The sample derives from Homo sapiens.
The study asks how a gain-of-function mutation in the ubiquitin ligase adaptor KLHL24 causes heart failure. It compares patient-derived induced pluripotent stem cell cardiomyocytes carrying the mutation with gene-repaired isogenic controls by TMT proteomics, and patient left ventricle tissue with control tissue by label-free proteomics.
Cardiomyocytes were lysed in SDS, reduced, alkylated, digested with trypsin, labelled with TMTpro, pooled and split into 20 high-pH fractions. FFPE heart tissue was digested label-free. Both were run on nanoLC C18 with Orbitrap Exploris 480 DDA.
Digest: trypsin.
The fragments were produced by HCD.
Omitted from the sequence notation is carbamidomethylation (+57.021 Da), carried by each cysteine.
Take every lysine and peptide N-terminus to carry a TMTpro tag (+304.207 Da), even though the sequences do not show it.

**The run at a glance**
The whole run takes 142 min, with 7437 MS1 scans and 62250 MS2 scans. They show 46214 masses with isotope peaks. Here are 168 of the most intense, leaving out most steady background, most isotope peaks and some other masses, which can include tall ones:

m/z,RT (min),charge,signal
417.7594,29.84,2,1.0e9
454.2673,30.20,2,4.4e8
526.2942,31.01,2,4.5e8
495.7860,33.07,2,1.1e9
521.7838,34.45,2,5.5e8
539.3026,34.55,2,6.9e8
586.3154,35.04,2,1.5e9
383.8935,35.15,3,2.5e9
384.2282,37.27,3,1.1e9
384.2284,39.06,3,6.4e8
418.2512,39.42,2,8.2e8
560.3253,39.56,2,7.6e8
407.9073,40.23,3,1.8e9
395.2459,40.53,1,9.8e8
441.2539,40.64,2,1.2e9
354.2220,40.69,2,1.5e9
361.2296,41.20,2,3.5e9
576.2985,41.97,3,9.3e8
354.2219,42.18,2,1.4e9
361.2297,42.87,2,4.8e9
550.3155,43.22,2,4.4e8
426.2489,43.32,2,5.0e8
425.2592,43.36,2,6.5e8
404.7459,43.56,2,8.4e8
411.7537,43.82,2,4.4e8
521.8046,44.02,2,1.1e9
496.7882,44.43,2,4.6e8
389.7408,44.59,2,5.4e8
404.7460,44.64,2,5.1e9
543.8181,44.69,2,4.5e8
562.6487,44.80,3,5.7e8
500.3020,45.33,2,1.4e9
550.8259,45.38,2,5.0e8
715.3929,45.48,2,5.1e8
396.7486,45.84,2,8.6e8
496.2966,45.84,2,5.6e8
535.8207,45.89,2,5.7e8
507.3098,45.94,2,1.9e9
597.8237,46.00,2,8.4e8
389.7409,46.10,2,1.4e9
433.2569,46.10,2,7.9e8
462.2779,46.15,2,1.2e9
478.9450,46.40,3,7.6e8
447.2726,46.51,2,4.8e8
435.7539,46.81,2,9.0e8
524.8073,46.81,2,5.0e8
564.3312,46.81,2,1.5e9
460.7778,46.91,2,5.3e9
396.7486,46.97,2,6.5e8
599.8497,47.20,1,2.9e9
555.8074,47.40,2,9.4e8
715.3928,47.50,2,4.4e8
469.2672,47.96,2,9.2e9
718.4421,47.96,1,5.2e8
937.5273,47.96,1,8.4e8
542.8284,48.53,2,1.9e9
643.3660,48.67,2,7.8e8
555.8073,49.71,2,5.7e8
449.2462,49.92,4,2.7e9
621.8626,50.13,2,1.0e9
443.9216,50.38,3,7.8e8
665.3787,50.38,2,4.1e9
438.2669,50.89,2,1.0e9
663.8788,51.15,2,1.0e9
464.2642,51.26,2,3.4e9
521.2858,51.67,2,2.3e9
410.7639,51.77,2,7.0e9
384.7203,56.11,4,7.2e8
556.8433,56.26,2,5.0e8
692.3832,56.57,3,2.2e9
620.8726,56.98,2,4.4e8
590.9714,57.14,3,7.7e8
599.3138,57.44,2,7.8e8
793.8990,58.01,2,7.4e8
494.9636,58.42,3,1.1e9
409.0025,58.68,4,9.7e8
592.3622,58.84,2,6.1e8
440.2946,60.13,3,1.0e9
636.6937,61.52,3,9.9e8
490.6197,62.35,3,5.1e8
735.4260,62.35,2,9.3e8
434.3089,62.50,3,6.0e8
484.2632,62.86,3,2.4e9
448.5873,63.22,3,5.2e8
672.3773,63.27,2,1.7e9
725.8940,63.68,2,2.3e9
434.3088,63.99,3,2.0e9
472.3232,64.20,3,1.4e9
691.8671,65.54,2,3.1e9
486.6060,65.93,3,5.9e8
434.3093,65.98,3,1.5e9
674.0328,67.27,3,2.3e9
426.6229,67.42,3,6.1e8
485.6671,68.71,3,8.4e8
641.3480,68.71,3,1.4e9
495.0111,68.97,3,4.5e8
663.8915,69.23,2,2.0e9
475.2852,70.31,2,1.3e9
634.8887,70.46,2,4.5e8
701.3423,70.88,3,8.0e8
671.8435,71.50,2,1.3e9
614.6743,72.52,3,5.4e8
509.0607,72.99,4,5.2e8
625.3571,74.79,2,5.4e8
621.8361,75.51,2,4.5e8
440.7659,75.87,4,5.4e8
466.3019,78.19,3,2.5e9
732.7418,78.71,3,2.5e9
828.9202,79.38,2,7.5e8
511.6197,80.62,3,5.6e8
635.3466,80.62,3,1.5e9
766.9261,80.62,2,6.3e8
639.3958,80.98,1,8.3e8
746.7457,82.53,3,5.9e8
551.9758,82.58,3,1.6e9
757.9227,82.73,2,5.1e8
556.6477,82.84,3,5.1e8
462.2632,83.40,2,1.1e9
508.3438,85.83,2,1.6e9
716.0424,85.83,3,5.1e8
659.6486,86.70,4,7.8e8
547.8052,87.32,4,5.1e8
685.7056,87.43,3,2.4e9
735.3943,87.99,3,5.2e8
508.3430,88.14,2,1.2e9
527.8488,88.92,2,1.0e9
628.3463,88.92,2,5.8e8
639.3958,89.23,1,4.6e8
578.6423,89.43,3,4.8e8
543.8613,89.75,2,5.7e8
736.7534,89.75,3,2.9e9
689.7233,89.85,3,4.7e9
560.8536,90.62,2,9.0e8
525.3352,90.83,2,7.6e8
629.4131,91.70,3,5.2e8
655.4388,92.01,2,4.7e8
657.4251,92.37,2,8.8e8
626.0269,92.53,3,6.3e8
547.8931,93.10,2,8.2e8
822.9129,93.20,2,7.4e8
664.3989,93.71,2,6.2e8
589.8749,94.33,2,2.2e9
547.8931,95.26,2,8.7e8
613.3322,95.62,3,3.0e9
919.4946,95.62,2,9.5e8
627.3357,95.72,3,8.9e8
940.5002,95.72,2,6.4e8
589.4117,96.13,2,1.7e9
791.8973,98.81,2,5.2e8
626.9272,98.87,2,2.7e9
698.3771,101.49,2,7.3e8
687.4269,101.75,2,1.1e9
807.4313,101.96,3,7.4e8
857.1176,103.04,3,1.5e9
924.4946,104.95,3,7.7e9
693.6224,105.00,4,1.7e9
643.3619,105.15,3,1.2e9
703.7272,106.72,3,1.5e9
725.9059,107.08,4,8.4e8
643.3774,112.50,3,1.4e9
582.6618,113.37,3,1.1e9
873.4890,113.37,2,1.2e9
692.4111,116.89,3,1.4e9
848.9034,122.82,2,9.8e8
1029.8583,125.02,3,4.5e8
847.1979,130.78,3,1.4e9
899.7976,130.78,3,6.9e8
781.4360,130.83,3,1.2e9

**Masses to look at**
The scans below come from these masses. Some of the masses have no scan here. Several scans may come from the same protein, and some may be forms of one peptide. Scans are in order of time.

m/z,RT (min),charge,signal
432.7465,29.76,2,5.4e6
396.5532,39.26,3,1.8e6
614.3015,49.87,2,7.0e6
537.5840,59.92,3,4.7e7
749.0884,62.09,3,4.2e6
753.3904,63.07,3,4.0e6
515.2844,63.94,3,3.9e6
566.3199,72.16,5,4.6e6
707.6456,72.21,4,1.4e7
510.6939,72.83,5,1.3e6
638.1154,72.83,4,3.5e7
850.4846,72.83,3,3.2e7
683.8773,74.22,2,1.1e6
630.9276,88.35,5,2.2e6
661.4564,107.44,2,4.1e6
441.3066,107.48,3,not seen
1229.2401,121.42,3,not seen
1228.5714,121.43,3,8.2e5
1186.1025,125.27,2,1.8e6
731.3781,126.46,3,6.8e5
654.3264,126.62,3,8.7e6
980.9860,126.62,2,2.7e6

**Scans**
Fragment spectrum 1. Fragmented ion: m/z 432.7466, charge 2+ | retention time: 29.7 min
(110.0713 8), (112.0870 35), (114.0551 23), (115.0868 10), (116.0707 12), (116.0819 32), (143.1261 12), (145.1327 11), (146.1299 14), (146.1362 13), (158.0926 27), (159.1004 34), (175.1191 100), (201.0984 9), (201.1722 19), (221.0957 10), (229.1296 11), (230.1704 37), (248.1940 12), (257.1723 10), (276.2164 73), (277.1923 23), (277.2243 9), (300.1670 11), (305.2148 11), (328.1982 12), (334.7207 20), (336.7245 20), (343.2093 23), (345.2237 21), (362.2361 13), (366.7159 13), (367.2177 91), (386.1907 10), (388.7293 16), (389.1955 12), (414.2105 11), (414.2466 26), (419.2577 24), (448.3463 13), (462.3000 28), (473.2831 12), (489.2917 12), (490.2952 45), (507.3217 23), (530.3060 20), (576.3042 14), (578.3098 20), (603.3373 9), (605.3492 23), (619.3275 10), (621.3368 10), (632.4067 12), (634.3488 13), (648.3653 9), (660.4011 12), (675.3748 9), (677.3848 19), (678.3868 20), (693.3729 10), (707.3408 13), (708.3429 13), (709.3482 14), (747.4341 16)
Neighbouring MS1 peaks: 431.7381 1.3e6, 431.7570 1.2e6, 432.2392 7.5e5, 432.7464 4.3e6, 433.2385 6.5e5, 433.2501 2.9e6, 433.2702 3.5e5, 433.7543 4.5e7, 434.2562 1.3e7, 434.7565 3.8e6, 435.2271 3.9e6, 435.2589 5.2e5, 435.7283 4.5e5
What each peak is: nothing assigned
Sequences that fit: no peptide assigned

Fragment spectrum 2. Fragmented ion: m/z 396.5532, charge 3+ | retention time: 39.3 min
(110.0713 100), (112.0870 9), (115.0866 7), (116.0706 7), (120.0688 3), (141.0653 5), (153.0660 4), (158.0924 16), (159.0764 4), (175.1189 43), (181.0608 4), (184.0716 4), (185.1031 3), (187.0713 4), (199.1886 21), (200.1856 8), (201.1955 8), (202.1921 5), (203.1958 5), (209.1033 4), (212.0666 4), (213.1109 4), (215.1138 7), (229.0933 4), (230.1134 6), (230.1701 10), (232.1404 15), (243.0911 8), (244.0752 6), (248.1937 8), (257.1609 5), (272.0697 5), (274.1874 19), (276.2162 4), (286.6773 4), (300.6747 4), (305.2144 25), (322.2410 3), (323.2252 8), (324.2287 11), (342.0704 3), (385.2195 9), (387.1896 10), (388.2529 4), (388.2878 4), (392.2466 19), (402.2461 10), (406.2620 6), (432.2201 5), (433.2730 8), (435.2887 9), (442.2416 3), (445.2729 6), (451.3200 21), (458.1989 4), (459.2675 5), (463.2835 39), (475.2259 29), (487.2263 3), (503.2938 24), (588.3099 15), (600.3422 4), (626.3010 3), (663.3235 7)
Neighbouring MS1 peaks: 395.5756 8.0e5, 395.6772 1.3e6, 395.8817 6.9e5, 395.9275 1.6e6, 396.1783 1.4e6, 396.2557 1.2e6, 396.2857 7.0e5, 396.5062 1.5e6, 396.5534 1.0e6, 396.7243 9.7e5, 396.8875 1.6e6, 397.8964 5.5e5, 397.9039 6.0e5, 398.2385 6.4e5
What each peak is: 110.0713 (imm(H)) | 112.0870 (imm(R-NH3)) | 158.0924 (y1-NH3) | 159.0764 (internal GE-CO) | 175.1189 (y1) | 187.0713 (internal GE) | 209.1033 (internal AH) | 215.1138 (y2-NH3) | 232.1404 (y2) | 300.6747 (b3(2+)) | 305.2144 (cleaved tag) | 392.2466 (b1) | 435.2887 (a2) | 445.2729 (b2-H2O) | 458.1989 (y5-NH3) | 463.2835 (b2) | 475.2259 (y5) | 588.3099 (y6) | 600.3422 (b3)
Sequences that fit:
1. SAHLGGEGR - 99%
Source protein: Isoform 2 of Zinc finger protein DPF3 (DPF3, Q92784-2) (or a close relative)

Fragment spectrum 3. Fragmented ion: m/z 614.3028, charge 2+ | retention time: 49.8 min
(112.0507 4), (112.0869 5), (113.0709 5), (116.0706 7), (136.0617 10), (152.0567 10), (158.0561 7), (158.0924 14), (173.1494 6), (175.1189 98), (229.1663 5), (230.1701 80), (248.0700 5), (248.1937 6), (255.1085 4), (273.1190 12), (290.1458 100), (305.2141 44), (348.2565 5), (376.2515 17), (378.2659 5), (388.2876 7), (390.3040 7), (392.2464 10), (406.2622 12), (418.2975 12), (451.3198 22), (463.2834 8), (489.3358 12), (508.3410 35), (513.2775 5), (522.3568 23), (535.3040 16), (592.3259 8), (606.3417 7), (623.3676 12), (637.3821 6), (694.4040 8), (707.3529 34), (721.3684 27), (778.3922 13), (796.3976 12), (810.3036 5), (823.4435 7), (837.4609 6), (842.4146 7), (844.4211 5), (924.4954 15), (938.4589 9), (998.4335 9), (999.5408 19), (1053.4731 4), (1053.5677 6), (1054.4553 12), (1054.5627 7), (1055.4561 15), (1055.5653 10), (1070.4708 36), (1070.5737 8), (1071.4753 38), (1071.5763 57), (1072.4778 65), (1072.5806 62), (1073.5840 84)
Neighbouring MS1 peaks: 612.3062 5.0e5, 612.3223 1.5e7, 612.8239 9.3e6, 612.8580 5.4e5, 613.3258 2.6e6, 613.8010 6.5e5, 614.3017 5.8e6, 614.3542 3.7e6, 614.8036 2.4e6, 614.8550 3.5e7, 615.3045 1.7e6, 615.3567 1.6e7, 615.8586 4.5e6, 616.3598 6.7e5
What each peak is: 112.0869 (imm(R-NH3)) | 158.0924 (y1-NH3) | 175.1189 (y1) | 273.1190 (y2-NH3) | 290.1458 (y2) | 305.2141 (cleaved tag) | 390.3040 (a1) | 418.2975 (b1) | 489.3358 (b2) | 810.3036 (y7) | 938.4589 (b6)
Sequences that fit:
1. LASCSDDR - 99%
Source protein: Probable cytosolic iron-sulfur protein assembly protein CIAO1 (CIAO1, O76071)

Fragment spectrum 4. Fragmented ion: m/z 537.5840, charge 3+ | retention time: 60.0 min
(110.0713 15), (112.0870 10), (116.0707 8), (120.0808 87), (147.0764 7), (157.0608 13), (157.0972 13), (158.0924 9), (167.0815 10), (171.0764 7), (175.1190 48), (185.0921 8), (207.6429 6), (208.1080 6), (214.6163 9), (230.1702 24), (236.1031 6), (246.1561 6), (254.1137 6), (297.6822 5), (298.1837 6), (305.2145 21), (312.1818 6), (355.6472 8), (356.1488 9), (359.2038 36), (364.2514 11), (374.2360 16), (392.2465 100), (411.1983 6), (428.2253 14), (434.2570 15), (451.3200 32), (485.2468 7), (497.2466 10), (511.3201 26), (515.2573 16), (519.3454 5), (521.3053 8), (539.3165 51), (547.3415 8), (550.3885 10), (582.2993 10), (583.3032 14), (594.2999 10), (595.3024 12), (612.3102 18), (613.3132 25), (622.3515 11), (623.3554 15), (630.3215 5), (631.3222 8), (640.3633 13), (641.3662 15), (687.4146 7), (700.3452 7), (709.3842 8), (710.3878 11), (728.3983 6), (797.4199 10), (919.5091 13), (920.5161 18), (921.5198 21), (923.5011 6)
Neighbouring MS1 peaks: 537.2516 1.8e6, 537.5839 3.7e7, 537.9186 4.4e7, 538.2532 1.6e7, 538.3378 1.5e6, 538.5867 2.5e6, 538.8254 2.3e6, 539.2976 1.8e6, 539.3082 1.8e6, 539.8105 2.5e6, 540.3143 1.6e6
What each peak is: nothing assigned
Sequences that fit: not identified

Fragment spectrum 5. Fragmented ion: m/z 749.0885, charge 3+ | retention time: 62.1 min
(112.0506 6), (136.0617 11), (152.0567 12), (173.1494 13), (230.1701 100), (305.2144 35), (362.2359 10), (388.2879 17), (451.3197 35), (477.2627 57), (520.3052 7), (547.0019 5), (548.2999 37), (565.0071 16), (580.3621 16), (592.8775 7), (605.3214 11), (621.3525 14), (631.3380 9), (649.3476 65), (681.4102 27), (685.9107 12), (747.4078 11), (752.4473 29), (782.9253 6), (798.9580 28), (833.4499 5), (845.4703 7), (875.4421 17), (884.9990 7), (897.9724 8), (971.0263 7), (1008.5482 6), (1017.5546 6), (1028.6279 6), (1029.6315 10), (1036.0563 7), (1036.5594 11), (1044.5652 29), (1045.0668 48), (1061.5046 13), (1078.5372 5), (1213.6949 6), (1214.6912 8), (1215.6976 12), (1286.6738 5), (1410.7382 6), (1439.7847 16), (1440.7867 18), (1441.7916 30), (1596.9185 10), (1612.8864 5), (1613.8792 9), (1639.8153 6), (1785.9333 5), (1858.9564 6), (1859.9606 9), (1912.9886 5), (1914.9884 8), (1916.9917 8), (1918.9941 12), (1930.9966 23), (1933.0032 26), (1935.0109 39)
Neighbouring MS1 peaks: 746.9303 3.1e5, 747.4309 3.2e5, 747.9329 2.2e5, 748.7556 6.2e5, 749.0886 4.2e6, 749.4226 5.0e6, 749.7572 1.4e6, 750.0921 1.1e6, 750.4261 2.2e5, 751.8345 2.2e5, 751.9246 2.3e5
What each peak is: 305.2144 (cleaved tag) | 362.2359 (b1) | 451.3197 (y1) | 477.2627 (b2) | 520.3052 (a3) | 548.2999 (b3) | 580.3621 (y2) | 592.8775 (y5(2+)) | 621.3525 (a4) | 631.3380 (b4-H2O) | 649.3476 (b4) | 681.4102 (y3) | 685.9107 (y7(2+)) | 747.4078 (b9(2+)) | 752.4473 (y4) | 782.9253 (b10(2+)) | 798.9580 (y9(2+)) | 833.4499 (b11(2+)) | 845.4703 (internal PEGEK) | 875.4421 (b6) | 884.9990 (y11(2+)) | 897.9724 (b12(2+)) | 1061.5046 (b8) | 1596.9185 (y9)
Sequences that fit:
1. GDATPEGEKATEK - 99%
Source protein: Hypoxia up-regulated protein 1 (HYOU1, Q9Y4L1)

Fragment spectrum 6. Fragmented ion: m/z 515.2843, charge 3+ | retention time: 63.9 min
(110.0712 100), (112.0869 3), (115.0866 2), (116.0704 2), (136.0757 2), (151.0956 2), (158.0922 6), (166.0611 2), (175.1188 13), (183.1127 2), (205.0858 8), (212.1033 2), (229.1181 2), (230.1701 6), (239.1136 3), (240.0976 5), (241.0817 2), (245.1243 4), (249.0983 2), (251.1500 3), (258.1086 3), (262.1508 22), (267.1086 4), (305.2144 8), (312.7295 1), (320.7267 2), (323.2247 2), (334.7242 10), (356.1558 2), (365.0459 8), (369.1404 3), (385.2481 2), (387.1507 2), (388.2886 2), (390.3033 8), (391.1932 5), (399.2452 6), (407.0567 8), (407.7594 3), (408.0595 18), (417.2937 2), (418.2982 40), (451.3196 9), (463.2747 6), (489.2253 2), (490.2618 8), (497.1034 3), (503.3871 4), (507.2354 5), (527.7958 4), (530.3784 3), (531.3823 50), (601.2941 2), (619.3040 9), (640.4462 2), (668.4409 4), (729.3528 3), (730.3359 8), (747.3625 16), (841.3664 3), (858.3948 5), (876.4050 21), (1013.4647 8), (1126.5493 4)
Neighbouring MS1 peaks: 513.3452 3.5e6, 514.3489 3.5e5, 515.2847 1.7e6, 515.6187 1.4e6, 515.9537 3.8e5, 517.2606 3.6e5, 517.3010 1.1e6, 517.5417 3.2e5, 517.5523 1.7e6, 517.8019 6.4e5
What each peak is: 110.0712 (imm(H)) | 112.0869 (imm(R-NH3)) | 158.0922 (y1-NH3) | 175.1188 (y1) | 229.1181 (internal EV) | 239.1136 (internal HE-CO) | 240.0976 (internal EQ-H2O) | 245.1243 (y2-NH3) | 249.0983 (internal HE-H2O) | 251.1500 (internal LH) | 258.1086 (internal EQ) | 262.1508 (y2) | 267.1086 (internal HE) | 305.2144 (cleaved tag) | 334.7242 (b3(2+)) | 369.1404 (internal EQE-H2O) | 387.1507 (internal EQE) | 390.3033 (a1) | 391.1932 (y3) | 399.2452 (b4(2+)) | 418.2982 (b1) | 463.2747 (b5(2+)) | 490.2618 (y4) | 503.3871 (a2) | 507.2354 (y8(2+)) | 527.7958 (b6(2+)) | 531.3823 (b2) | 601.2941 (y5-H2O) | 619.3040 (y5) | 640.4462 (a3) | 668.4409 (b3) | 729.3528 (y6-H2O) | 730.3359 (y6-NH3) | 747.3625 (y6) | 858.3948 (y7-H2O) | 876.4050 (y7) | 1013.4647 (y8) | 1126.5493 (y9)
Sequences that fit:
1. LLHEQEVESR - 99%
Source protein: RAB6-interacting golgin (GORAB, Q5T7V8)

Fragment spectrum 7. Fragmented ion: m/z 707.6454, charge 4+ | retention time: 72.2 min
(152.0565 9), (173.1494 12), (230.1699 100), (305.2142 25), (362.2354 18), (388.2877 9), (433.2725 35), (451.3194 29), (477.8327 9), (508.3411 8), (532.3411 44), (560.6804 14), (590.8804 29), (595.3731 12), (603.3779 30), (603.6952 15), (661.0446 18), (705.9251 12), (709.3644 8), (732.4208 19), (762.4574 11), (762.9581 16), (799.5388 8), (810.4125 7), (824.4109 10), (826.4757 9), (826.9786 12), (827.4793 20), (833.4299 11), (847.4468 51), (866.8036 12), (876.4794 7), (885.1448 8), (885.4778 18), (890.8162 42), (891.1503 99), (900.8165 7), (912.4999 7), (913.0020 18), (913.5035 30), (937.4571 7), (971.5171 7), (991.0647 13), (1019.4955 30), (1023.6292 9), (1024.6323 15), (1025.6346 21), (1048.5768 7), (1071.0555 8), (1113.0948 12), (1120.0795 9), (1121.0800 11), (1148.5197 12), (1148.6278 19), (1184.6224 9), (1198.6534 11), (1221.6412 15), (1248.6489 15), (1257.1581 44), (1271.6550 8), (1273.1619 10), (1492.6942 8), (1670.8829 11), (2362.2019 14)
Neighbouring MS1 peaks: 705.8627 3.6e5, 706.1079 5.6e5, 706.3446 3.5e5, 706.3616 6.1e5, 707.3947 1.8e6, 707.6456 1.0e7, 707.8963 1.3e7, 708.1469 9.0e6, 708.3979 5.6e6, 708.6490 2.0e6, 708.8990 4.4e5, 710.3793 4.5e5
What each peak is: 305.2142 (cleaved tag) | 362.2354 (b1) | 433.2725 (b2) | 451.3194 (y1) | 477.8327 (y3(2+)) | 532.3411 (b3) | 560.6804 (y9(3+)) | 590.8804 (y5(2+)) | 603.3779 (b4) | 603.6952 (y10(3+)) | 661.0446 (y12(3+)) | 705.9251 (y7(2+)) | 709.3644 (b11(2+)) | 732.4208 (b5) | 824.4109 (b13(2+)) | 847.4468 (b6) | 937.4571 (b15(2+)) | 991.0647 (y12(2+)) | 1019.4955 (b8) | 1048.5768 (y13(2+)) | 1113.0948 (y14(2+))
Sequences that fit:
1. GAVAEDGDELRTEPEAKK - 99%
Source protein: DNA repair nuclease/redox regulator APEX1 (APEX1, P27695)

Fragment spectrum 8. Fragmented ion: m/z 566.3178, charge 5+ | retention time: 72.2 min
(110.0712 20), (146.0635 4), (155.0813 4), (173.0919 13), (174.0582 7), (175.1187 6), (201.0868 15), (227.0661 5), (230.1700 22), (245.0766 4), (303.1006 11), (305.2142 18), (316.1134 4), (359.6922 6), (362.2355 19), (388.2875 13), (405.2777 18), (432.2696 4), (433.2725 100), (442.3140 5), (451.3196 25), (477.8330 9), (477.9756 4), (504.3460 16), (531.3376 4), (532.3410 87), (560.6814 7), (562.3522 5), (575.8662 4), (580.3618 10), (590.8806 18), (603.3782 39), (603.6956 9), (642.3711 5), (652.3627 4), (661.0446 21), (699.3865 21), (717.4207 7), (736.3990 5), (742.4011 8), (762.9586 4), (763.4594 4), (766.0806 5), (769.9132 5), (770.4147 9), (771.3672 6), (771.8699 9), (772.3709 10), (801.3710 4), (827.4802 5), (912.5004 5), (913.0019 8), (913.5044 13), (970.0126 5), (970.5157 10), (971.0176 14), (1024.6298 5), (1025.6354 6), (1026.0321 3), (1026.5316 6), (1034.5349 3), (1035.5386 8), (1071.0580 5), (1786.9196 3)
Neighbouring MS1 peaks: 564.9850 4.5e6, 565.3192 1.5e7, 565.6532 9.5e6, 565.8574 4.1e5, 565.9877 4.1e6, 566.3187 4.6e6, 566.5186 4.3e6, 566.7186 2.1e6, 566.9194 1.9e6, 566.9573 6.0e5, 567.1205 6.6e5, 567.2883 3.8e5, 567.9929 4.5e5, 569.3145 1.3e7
The same neutral mass as scan 7, at another charge and at about the same time. Recurring here: scan 7's b3, b4, y1, y3(2+), y5(2+), y9(3+), y10(3+) and y12(3+).
What each peak is: 173.0919 (internal AE-CO) | 201.0868 (internal AE) | 227.0661 (internal ED-H2O) | 245.0766 (internal ED) | 305.2142 (cleaved tag) | 316.1134 (internal AED) | 362.2355 (b1) | 405.2777 (a2) | 433.2725 (b2) | 442.3140 (y2(2+)) | 451.3196 (y1) | 477.8330 (y3(2+)) | 504.3460 (a3) | 532.3410 (b3) | 560.6814 (y9(3+)) | 590.8806 (y5(2+)) | 603.3782 (b4) | 603.6956 (y10(3+)) | 661.0446 (y12(3+)) | 699.3865 (y13(3+)) | 742.4011 (y14(3+)) | 766.0806 (y15(3+))
Sequences that fit:
1. GAVAEDGDELRTEPEAKK - 99%
Source protein: DNA repair nuclease/redox regulator APEX1 (APEX1, P27695)

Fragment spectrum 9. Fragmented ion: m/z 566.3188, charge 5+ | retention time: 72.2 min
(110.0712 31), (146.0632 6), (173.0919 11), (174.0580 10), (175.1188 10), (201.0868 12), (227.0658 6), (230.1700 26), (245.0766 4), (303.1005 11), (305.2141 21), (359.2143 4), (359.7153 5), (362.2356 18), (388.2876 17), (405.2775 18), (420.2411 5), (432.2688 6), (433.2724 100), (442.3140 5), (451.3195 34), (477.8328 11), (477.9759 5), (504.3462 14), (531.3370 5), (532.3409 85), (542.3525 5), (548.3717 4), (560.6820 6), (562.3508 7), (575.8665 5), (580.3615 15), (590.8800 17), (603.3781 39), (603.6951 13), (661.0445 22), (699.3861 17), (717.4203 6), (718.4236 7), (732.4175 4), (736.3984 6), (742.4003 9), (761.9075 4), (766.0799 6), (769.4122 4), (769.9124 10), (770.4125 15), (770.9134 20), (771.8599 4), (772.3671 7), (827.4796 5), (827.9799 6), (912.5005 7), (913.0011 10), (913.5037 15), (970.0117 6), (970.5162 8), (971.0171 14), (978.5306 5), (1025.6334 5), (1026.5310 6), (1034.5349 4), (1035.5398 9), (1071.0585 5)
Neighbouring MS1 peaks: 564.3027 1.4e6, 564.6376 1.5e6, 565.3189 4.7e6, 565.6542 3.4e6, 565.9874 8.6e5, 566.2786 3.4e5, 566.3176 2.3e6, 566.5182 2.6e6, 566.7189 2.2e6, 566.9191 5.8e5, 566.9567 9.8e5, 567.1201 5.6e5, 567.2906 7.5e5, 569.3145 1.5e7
The same precursor as scan 8 and at about the same time. Recurring here: scan 8's y3(2+), y5(2+), y9(3+), y10(3+), y12(3+), y13(3+), y14(3+) and y15(3+).
What each peak is: 173.0919 (internal AE-CO) | 201.0868 (internal AE) | 227.0658 (internal ED-H2O) | 245.0766 (internal ED) | 305.2141 (cleaved tag) | 362.2356 (b1) | 405.2775 (a2) | 433.2724 (b2) | 442.3140 (y2(2+)) | 451.3195 (y1) | 477.8328 (y3(2+)) | 504.3462 (a3) | 532.3409 (b3) | 542.3525 (y4(2+)) | 560.6820 (y9(3+)) | 590.8800 (y5(2+)) | 603.3781 (b4) | 603.6951 (y10(3+)) | 661.0445 (y12(3+)) | 699.3861 (y13(3+)) | 732.4175 (b5) | 742.4003 (y14(3+)) | 766.0799 (y15(3+))
Sequences that fit:
1. GAVAEDGDELRTEPEAKK - 99%
Source protein: DNA repair nuclease/redox regulator APEX1 (APEX1, P27695)

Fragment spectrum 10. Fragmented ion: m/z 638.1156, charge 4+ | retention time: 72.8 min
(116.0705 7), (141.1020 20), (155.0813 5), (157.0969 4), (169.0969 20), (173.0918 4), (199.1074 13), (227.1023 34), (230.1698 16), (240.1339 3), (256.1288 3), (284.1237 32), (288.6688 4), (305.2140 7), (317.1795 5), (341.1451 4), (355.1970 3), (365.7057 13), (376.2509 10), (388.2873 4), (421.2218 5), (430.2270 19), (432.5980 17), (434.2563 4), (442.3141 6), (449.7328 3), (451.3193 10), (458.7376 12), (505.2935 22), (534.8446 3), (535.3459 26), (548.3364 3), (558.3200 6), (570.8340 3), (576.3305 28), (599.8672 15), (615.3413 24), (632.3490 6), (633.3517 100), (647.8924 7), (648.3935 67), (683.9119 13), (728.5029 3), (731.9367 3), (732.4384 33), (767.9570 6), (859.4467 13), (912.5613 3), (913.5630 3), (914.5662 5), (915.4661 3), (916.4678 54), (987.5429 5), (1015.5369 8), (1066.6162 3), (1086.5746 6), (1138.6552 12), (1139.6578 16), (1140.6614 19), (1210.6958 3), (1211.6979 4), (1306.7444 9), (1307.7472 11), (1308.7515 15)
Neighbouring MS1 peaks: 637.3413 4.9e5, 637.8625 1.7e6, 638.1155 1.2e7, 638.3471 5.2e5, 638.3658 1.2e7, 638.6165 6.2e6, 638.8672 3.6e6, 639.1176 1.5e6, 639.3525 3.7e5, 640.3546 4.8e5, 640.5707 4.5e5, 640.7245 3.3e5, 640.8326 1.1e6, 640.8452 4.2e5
What each peak is: 141.1020 (internal AP-CO) | 155.0813 (internal GP) | 157.0969 (internal GV) | 169.0969 (internal AP) | 199.1074 (internal PE-CO) | 227.1023 (internal PE) | 240.1339 (internal APA) | 284.1237 (internal GPE) | 305.2140 (cleaved tag) | 341.1451 (internal GPEG) | 376.2509 (b1) | 432.5980 (y6(3+)) | 442.3141 (y2(2+)) | 451.3193 (y1) | 505.2935 (b2) | 535.3459 (y4(2+)) | 548.3364 (a3) | 558.3200 (b3-H2O) | 576.3305 (b3) | 599.8672 (y5(2+)) | 615.3413 (b4-H2O) | 633.3517 (b4) | 648.3935 (y6(2+)) | 683.9119 (y7(2+)) | 732.4384 (y8(2+)) | 767.9570 (y9(2+)) | 859.4467 (b6) | 916.4678 (b7) | 987.5429 (a8) | 1015.5369 (b8) | 1086.5746 (b9)
Sequences that fit:
1. AEAGPEGVAPAPEGEKK - 99%
Source protein: Hypoxia up-regulated protein 1 (HYOU1, Q9Y4L1)

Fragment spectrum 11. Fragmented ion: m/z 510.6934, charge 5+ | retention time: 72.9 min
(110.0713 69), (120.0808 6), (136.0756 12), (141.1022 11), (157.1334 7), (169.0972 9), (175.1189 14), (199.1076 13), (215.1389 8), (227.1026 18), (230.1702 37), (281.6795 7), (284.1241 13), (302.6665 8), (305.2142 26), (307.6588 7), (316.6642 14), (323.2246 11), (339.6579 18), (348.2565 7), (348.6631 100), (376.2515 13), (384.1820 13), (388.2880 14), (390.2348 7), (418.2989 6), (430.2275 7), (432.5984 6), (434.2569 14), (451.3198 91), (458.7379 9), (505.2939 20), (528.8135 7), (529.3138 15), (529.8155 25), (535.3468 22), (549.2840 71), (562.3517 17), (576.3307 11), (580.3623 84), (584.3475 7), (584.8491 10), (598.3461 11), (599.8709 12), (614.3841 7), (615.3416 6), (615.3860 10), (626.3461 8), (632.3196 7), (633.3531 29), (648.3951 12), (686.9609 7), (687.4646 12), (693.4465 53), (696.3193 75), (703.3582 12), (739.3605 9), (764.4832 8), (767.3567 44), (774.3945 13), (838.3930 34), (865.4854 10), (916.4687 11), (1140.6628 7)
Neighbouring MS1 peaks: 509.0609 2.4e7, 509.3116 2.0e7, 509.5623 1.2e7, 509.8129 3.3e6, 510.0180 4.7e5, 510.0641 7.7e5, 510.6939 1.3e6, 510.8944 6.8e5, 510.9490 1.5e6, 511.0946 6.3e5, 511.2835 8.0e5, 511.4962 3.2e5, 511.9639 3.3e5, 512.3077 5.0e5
Same neutral mass as scan 10, at another charge and at about the same time. The peaks in common include scan 10's b3, b4, b7, y1, y4(2+), y5(2+), y6(2+) and y6(3+).
What each peak is: 305.2142 (cleaved tag) | 348.2565 (a1) | 376.2515 (b1) | 432.5984 (y6(3+)) | 451.3198 (y1) | 505.2939 (b2) | 535.3468 (y4(2+)) | 576.3307 (b3) | 599.8709 (y5(2+)) | 615.3416 (b4-H2O) | 633.3531 (b4) | 648.3951 (y6(2+)) | 916.4687 (b7)
Sequences that fit:
1. AEAGPEGVAPAPEGEKK - 90%
2. AEAGPEGVAPAPEGKEK - 10%
Source protein: Hypoxia up-regulated protein 1 (HYOU1, Q9Y4L1)
Apparently also in the isolation window: EDM[+15.9949]AALEK, 3+, precursor 510.95. Ions: 549.2840 (b2) | 580.3623 (y2) | 693.4465 (y3) | 696.3193 (b3) | 764.4832 (y4) | 767.3567 (b4) | 838.3930 (b5)

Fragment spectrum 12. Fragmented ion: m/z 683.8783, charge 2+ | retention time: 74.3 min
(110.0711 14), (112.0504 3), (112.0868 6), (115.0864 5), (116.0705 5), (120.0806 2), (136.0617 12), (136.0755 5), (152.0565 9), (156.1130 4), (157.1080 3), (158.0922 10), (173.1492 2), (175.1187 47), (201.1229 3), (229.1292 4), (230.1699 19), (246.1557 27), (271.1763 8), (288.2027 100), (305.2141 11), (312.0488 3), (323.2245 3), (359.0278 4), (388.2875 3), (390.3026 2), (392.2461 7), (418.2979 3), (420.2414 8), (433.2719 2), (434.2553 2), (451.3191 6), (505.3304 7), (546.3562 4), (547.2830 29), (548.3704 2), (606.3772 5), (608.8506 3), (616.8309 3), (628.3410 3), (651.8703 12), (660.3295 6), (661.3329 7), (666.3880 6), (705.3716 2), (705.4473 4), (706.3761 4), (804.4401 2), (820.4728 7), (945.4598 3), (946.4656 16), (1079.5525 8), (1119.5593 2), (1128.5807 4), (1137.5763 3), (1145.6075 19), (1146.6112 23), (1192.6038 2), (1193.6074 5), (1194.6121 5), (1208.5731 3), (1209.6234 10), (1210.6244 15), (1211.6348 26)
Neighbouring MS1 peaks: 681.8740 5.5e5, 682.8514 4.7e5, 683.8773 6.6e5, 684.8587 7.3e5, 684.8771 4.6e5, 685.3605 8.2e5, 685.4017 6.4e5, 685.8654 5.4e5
What each peak is: 112.0868 (imm(R-NH3)) | 157.1080 (y1-H2O) | 158.0922 (y1-NH3) | 175.1187 (y1) | 271.1763 (y2-NH3) | 288.2027 (y2) | 305.2141 (cleaved tag) | 392.2461 (b1) | 505.3304 (b2) | 547.2830 (y5) | 606.3772 (b3) | 705.4473 (b4) | 820.4728 (b5) | 1079.5525 (b8)
Sequences that fit:
1. SLTVDSGDIR - 99%
Source protein: Ankyrin repeat and BTB/POZ domain-containing protein 2 (ABTB2, Q8N961)

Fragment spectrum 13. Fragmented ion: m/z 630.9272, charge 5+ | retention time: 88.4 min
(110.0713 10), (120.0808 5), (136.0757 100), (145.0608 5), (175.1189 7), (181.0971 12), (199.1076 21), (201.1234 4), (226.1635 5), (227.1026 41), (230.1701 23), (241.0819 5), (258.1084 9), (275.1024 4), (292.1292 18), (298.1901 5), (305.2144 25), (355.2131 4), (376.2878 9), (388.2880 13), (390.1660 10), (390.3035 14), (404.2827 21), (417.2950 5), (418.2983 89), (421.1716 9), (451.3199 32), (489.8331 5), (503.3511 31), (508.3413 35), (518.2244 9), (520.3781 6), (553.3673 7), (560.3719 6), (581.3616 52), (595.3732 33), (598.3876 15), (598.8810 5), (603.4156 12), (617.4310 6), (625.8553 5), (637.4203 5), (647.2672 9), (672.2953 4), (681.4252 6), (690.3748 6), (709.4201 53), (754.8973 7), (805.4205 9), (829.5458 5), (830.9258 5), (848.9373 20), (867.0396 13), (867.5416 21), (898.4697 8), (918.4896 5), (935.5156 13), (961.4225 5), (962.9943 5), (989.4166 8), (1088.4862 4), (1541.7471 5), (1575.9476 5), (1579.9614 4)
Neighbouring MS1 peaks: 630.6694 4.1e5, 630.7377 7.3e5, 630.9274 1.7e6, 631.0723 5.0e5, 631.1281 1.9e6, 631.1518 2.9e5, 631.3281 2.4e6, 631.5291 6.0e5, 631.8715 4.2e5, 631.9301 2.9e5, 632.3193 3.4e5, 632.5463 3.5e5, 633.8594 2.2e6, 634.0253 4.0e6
What each peak is: 136.0757 (imm(Y)) | 145.0608 (internal SG) | 199.1076 (internal PE-CO) | 201.1234 (internal IS) | 226.1635 (y1(2+)) | 227.1026 (internal PE) | 258.1084 (internal QE) | 292.1292 (internal YQ) | 298.1901 (y3(2+)) | 305.2144 (cleaved tag) | 390.1660 (internal PEY) | 390.3035 (a1) | 418.2983 (b1) | 421.1716 (internal EYQ) | 451.3199 (y1) | 508.3413 (y2) | 518.2244 (internal YQPE) | 553.3673 (a2) | 581.3616 (b2) | 595.3732 (y3) | 625.8553 (y8(2+)) | 647.2672 (internal PEYQE) | 681.4252 (a3) | 690.3748 (y9(2+)) | 709.4201 (b3) | 754.8973 (y10(2+)) | 805.4205 (y11(2+)) | 848.9373 (y12(2+)) | 898.4697 (y13(2+)) | 918.4896 (b5-NH3) | 935.5156 (b5) | 962.9943 (y14(2+))
Sequences that fit:
1. LYQPEYQEVSTEEQREEISGK - 99%
Source protein: Hypoxia up-regulated protein 1 (HYOU1, Q9Y4L1)

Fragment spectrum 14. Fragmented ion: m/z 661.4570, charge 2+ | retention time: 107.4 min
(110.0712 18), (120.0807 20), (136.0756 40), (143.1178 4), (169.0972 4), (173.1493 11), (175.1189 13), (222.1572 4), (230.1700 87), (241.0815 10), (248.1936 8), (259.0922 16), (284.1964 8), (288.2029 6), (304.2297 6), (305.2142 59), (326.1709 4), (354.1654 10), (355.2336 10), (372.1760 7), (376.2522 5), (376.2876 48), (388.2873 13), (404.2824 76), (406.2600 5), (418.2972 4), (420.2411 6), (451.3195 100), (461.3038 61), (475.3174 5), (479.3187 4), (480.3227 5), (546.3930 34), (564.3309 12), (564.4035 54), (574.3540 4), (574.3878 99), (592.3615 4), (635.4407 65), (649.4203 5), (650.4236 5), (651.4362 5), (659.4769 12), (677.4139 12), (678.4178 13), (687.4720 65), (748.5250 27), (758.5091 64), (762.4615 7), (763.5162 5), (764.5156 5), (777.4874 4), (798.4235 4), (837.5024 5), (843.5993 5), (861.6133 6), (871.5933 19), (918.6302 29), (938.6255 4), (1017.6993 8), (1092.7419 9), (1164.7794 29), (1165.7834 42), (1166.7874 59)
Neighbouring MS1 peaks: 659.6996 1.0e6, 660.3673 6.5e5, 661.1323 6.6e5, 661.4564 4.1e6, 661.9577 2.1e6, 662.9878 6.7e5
What each peak is: 284.1964 (internal GLI) | 305.2142 (cleaved tag) | 355.2336 (internal GLIA) | 376.2876 (a1) | 404.2824 (b1) | 451.3195 (y1) | 461.3038 (b2) | 546.3930 (a3) | 564.4035 (y2) | 574.3878 (b3) | 635.4407 (y3) | 659.4769 (a4) | 687.4720 (b4) | 748.5250 (y4) | 758.5091 (b5) | 843.5993 (a6) | 861.6133 (y5) | 871.5933 (b6) | 918.6302 (y6)
Sequences that fit:
1. VGLIALK - 99%
Source protein: Large ribosomal subunit protein uL3m (MRPL3, P09001)

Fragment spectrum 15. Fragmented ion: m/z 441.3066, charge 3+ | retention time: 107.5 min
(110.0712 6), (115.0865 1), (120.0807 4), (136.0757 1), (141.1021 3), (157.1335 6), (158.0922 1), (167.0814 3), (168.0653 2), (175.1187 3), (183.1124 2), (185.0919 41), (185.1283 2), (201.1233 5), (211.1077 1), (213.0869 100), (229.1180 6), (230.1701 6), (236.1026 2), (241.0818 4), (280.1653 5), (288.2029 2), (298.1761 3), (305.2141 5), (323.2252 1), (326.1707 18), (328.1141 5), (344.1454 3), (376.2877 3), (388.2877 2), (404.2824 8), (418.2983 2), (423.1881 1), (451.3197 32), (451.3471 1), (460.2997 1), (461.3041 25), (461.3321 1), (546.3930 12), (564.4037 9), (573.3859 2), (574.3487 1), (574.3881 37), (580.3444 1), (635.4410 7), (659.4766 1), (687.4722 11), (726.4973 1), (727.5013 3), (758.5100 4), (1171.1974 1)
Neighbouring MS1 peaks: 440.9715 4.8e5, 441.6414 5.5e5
The same neutral mass as scan 14, at another charge and at about the same time. The peaks in common include that scan's b1, b2, b3, b4, b5, y1, y2 and y3.
What each peak is: 305.2141 (cleaved tag) | 376.2877 (a1) | 404.2824 (b1) | 451.3197 (y1) | 461.3041 (b2) | 546.3930 (a3) | 564.4037 (y2) | 574.3881 (b3) | 635.4410 (y3) | 659.4766 (a4) | 687.4722 (b4) | 758.5100 (b5)
Sequences that fit:
1. VGLIALK - 99%
Source protein: Large ribosomal subunit protein uL3m (MRPL3, P09001)

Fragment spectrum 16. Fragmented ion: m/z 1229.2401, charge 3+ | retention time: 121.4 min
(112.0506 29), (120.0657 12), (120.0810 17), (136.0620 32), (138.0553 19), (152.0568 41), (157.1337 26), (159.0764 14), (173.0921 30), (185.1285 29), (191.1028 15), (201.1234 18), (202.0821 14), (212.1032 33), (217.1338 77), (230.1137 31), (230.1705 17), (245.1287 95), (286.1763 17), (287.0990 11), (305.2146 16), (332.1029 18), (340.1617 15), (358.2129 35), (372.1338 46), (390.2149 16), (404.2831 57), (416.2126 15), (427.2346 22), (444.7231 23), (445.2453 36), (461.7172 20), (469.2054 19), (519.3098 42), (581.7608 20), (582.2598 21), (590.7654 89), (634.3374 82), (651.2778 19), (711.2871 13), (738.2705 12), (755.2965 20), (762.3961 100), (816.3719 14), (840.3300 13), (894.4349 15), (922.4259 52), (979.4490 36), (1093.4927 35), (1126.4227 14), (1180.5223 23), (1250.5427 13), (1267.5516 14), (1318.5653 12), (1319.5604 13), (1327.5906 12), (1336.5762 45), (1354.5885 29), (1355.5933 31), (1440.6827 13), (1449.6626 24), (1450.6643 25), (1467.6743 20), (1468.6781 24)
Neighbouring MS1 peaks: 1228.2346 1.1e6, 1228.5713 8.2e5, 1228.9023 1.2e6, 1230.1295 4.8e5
What each peak is: 120.0657 (y1) | 120.0810 (imm(F)) | 173.0921 (y2-H2O) | 191.1028 (y2) | 212.1032 (internal SAA-H2O) | 230.1137 (internal SAA) | 286.1763 (y3-H2O) | 287.0990 (internal GND) | 305.2146 (cleaved tag) | 332.1029 (internal CGN) | 340.1617 (internal PNQ) | 358.2129 (internal IPF) | 372.1338 (internal PNC) | 404.2831 (b1) | 445.2453 (internal SIPF) | 469.2054 (internal PNQE) | 519.3098 (b2) | 634.3374 (b3) | 711.2871 (internal PNCPNQ) | 762.3961 (b4) | 894.4349 (a5) | 922.4259 (b5) | 979.4490 (b6) | 1093.4927 (b7) | 1180.5223 (b8) | 1267.5516 (b9) | 1336.5762 (b10-H2O) | 1354.5885 (b10) | 1355.5933 (b10+i) | 1449.6626 (b11-H2O) | 1450.6643 (b11-H2O+i) | 1467.6743 (b11) | 1468.6781 (b11+i)
Sequences that fit:
1. VDDQCGNSSSIPFLSPNCPNQEGNDISAALAT picked at isotope +3 - 85%
2. none of these - 15%
Source protein: RAB6-interacting golgin (GORAB, Q5T7V8)

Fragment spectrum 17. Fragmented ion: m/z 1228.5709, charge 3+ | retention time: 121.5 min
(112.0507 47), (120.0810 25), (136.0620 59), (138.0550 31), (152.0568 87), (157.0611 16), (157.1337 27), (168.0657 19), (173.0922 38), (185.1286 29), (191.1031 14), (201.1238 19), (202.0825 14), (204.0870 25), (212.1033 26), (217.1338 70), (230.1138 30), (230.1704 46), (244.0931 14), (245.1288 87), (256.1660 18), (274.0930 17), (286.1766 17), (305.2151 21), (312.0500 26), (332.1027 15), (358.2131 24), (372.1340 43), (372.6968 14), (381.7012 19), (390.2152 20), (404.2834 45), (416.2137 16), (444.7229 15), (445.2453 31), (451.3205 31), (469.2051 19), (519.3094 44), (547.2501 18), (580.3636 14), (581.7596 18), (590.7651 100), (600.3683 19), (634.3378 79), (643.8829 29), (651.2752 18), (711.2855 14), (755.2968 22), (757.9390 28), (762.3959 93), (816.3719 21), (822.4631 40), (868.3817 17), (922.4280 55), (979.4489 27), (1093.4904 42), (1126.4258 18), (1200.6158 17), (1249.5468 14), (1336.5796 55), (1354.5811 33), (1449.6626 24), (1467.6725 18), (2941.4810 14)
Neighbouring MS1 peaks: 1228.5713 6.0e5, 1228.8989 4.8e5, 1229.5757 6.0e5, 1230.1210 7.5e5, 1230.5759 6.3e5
What each peak is: 120.0810 (imm(F)) | 173.0922 (y2-H2O) | 191.1031 (y2) | 212.1033 (internal SAA-H2O) | 230.1138 (internal SAA) | 256.1660 (internal AAL) | 286.1766 (y3-H2O) | 305.2151 (cleaved tag) | 332.1027 (internal CGN) | 358.2131 (internal IPF) | 372.1340 (internal PNC) | 404.2834 (b1) | 445.2453 (internal SIPF) | 469.2051 (internal PNQE) | 519.3094 (b2) | 634.3378 (b3) | 711.2855 (internal PNCPNQ) | 762.3959 (b4) | 922.4280 (b5) | 979.4489 (b6) | 1093.4904 (b7) | 1249.5468 (b9-H2O) | 1336.5796 (b10-H2O) | 1354.5811 (b10) | 1449.6626 (b11-H2O) | 1467.6725 (b11)
Sequences that fit:
1. VDDQCGNSSSIPFLSPNCPNQEGNDISAALAT picked at isotope +1 - 85%
2. none of these - 15%
Source protein: RAB6-interacting golgin (GORAB, Q5T7V8)

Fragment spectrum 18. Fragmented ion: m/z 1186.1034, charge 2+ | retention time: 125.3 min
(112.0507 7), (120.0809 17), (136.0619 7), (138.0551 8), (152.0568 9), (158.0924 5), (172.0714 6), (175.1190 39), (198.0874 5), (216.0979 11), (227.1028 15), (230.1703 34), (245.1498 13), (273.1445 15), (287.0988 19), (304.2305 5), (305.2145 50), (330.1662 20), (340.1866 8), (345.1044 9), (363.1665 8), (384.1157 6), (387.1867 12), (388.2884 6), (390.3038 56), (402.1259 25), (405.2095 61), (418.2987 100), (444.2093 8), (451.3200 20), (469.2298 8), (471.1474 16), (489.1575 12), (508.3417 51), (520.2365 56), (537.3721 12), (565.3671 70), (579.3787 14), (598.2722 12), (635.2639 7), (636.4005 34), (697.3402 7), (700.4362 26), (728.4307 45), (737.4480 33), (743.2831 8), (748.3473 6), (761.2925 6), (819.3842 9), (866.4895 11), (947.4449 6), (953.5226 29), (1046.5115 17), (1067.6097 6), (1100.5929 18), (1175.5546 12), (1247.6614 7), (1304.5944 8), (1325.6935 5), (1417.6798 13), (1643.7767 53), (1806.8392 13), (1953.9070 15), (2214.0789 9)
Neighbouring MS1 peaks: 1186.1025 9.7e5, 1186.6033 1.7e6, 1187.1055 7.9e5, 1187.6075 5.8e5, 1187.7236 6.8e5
What each peak is: 120.0809 (imm(F)) | 158.0924 (y1-NH3) | 175.1190 (y1) | 227.1028 (internal PE) | 305.2145 (cleaved tag) | 340.1866 (internal PEI) | 390.3038 (a1) | 405.2095 (y3) | 418.2987 (b1) | 469.2298 (internal PEIE) | 520.2365 (y4) | 537.3721 (a2) | 565.3671 (b2) | 598.2722 (internal PEIEE) | 635.2639 (y5) | 697.3402 (internal PEIEEV) | 700.4362 (a3) | 728.4307 (b3) | 748.3473 (y6) | 819.3842 (y7) | 947.4449 (y8) | 1046.5115 (y9) | 1067.6097 (b6) | 1175.5546 (y10) | 1304.5944 (y11) | 1325.6935 (b8) | 1417.6798 (y12) | 1643.7767 (y14) | 1806.8392 (y15) | 1953.9070 (y16)
Sequences that fit:
1. IFYPEIEEVQALDDTER - 99%
Source protein: Deoxyuridine 5'-triphosphate nucleotidohydrolase, mitochondrial (DUT, P33316)

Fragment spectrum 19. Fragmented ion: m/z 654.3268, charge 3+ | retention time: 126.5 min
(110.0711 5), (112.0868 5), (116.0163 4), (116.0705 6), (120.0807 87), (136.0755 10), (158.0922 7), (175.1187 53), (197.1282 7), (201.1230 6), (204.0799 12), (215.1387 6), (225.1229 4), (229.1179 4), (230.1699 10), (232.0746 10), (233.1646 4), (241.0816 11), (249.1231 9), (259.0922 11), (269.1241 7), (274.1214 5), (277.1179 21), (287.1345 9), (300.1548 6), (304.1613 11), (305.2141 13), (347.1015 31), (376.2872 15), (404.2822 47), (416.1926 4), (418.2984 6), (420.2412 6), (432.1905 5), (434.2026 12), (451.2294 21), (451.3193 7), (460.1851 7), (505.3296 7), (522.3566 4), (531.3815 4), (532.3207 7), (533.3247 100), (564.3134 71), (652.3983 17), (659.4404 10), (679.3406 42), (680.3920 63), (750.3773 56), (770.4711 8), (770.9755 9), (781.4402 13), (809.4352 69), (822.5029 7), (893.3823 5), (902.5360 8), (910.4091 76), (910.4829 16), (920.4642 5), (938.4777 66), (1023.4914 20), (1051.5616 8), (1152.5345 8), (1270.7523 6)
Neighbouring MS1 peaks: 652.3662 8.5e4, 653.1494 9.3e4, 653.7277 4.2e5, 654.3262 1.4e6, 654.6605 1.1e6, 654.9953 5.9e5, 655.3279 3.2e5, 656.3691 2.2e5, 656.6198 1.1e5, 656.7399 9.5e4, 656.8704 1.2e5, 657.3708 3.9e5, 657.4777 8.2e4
What each peak is: 112.0868 (imm(R-NH3)) | 120.0807 (imm(F)) | 158.0922 (y1-NH3) | 175.1187 (y1) | 201.1230 (internal DL-CO) | 204.0799 (internal CA-CO) | 229.1179 (internal DL) | 232.0746 (internal CA) | 241.0816 (internal EE-H2O) | 249.1231 (internal EF-CO) | 259.0922 (internal EE) | 274.1214 (internal LC) | 277.1179 (internal EF) | 287.1345 (y2-NH3) | 300.1548 (internal ADL) | 304.1613 (y2) | 305.2141 (cleaved tag) | 347.1015 (internal CAD) | 376.2872 (a1) | 404.2822 (b1) | 434.2026 (y3-NH3) | 451.2294 (y3) | 460.1851 (internal LCAD) | 505.3296 (a2) | 533.3247 (b2) | 564.3134 (y4) | 652.3983 (a3) | 679.3406 (y5) | 680.3920 (b3) | 750.3773 (y6) | 781.4402 (a4) | 809.4352 (b4) | 893.3823 (y7-NH3) | 910.4091 (y7) | 910.4829 (a5) | 920.4642 (b5-H2O) | 938.4777 (b5) | 1023.4914 (y8) | 1051.5616 (b6) | 1152.5345 (y9)
Sequences that fit:
1. VEFEELCADLFER - 99%
Source protein: Hypoxia up-regulated protein 1 (HYOU1, Q9Y4L1)

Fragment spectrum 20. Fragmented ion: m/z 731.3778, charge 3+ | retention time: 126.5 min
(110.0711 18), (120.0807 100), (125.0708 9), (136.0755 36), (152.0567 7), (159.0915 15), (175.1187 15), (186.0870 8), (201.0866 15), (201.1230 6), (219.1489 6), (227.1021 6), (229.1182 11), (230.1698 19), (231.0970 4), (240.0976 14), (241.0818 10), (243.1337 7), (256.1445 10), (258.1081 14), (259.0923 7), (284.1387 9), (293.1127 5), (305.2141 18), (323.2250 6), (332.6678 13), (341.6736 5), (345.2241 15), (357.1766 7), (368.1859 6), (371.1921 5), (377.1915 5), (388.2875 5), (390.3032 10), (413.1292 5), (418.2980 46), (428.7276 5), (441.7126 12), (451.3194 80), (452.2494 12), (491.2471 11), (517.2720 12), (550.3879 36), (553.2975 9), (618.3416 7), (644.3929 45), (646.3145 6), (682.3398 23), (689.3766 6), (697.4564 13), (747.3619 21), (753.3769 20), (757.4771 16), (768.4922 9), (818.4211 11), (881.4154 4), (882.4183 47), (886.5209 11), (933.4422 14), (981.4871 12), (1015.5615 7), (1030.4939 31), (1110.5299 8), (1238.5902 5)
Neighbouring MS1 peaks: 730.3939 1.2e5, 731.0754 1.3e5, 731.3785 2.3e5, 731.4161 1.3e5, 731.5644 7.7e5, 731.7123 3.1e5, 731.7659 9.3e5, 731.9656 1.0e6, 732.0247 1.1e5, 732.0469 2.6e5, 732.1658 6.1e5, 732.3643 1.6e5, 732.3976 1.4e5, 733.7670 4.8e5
What each peak is: 120.0807 (imm(F)) | 159.0915 (imm(W)) | 175.1187 (y1) | 305.2141 (cleaved tag) | 345.2241 (y3) | 390.3032 (a1) | 418.2980 (b1) | 517.2720 (y5) | 644.3929 (b3) | 646.3145 (y6) | 747.3619 (y7) | 757.4771 (b4) | 886.5209 (b5) | 933.4422 (y8) | 1015.5615 (b6) | 1030.4939 (y9)
Sequences that fit:
1. LPELEEFPWTEGDVAR - 99%
Source protein: Ankyrin repeat and BTB/POZ domain-containing protein 2 (ABTB2, Q8N961)
Apparently also in the isolation window: M[+15.9949]TEAEVEQLLAGQEDANGCINYEAFVK, 5+, precursor 731.56. Ions: 451.3194 (y1) | 550.3879 (y2) | 553.2975 (b2) | 682.3398 (b3) | 697.4564 (y3) | 753.3769 (b4) | 768.4922 (y4) | 882.4183 (b5) | 981.4871 (b6) | 1110.5299 (b7) | 1238.5902 (b8)

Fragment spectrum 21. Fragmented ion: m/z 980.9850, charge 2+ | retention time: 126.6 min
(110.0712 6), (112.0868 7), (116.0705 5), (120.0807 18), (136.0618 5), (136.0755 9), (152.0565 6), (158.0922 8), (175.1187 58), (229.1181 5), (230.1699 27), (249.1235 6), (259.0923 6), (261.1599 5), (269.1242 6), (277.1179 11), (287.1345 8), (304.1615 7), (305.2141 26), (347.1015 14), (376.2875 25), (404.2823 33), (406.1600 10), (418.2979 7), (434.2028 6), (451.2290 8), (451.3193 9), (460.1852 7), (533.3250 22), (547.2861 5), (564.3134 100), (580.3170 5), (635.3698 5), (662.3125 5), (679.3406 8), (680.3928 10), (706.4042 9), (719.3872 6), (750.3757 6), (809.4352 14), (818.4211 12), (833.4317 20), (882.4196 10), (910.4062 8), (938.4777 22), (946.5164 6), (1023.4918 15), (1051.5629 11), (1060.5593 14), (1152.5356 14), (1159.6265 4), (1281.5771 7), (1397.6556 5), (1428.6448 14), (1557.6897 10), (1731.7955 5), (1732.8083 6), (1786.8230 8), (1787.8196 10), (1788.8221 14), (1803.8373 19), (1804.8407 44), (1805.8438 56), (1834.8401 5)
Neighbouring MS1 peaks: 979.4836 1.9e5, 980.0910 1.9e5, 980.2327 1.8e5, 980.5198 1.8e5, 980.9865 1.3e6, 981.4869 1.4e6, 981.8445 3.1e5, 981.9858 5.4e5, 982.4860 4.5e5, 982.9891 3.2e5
The same neutral mass as scan 19, in a different charge state and at about the same time. Shared peaks include that scan's y2, y3, y4, y5, y6, y7, y8 and y9.
What each peak is: 112.0868 (imm(R-NH3)) | 120.0807 (imm(F)) | 158.0922 (y1-NH3) | 175.1187 (y1) | 229.1181 (internal DL) | 249.1235 (internal EF-CO) | 259.0923 (internal EE) | 261.1599 (internal LF) | 277.1179 (internal EF) | 287.1345 (y2-NH3) | 304.1615 (y2) | 305.2141 (cleaved tag) | 347.1015 (internal CAD) | 376.2875 (a1) | 404.2823 (b1) | 406.1600 (internal EFE) | 434.2028 (y3-NH3) | 451.2290 (y3) | 460.1852 (internal LCAD) | 533.3250 (b2) | 547.2861 (y4-NH3) | 564.3134 (y4) | 662.3125 (y5-NH3) | 679.3406 (y5) | 680.3928 (b3) | 750.3757 (y6) | 809.4352 (b4) | 910.4062 (y7) | 938.4777 (b5) | 1023.4918 (y8) | 1051.5629 (b6) | 1152.5356 (y9) | 1281.5771 (y10) | 1397.6556 (b9) | 1428.6448 (y11) | 1557.6897 (y12)
Sequences that fit:
1. VEFEELCADLFER - 99%
Source protein: Hypoxia up-regulated protein 1 (HYOU1, Q9Y4L1)

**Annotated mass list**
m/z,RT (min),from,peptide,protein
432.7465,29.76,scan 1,unlabelled,-
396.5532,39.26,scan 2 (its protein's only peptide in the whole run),SAHLGGEGR,DPF3 (or a close relative) (rests on one peptide)
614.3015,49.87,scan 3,LASCSDDR,CIAO1
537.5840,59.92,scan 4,unlabelled,-
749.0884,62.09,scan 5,GDATPEGEKATEK,HYOU1
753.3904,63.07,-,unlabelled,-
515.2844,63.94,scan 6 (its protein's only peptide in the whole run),LLHEQEVESR,GORAB (rests on one peptide)
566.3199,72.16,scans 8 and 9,GAVAEDGDELRTEPEAKK,APEX1
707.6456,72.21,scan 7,GAVAEDGDELRTEPEAKK,APEX1
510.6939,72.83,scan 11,AEAGPEGVAPAPEGEKK,HYOU1
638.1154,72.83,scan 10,AEAGPEGVAPAPEGEKK,HYOU1
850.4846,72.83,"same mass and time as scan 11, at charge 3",AEAGPEGVAPAPEGEKK,HYOU1
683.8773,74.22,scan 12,SLTVDSGDIR,ABTB2
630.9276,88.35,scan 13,LYQPEYQEVSTEEQREEISGK,HYOU1
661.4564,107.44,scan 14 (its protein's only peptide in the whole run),VGLIALK,MRPL3 (rests on one peptide)
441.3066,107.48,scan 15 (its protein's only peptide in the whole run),VGLIALK,MRPL3 (rests on one peptide)
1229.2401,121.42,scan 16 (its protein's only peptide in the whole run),VDDQCGNSSSIPFLSPNCPNQEGNDISAALAT picked at isotope +3,GORAB (rests on one peptide)
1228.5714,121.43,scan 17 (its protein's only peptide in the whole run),VDDQCGNSSSIPFLSPNCPNQEGNDISAALAT picked at isotope +1,GORAB (rests on one peptide)
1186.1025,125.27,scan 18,IFYPEIEEVQALDDTER,DUT
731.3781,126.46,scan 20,LPELEEFPWTEGDVAR,ABTB2
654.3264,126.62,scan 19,VEFEELCADLFER,HYOU1
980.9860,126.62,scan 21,VEFEELCADLFER,HYOU1

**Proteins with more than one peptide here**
- Scans 5, 10, 11, 13, 19 and 21: 4 peptides of Hypoxia up-regulated protein 1 (HYOU1, Q9Y4L1). These scans cover residues 346-358, 643-655, 670-686 and 754-774 of its 999 residues.
- Scans 6, 16 and 17: 2 peptides of RAB6-interacting golgin (GORAB, Q5T7V8). These scans cover residues 292-301 and 338-369 of its 369 residues.
- Scans 12 and 20: 2 peptides of Ankyrin repeat and BTB/POZ domain-containing protein 2 (ABTB2, Q8N961). These scans cover residues 91-106 and 439-448 of its 1025 residues.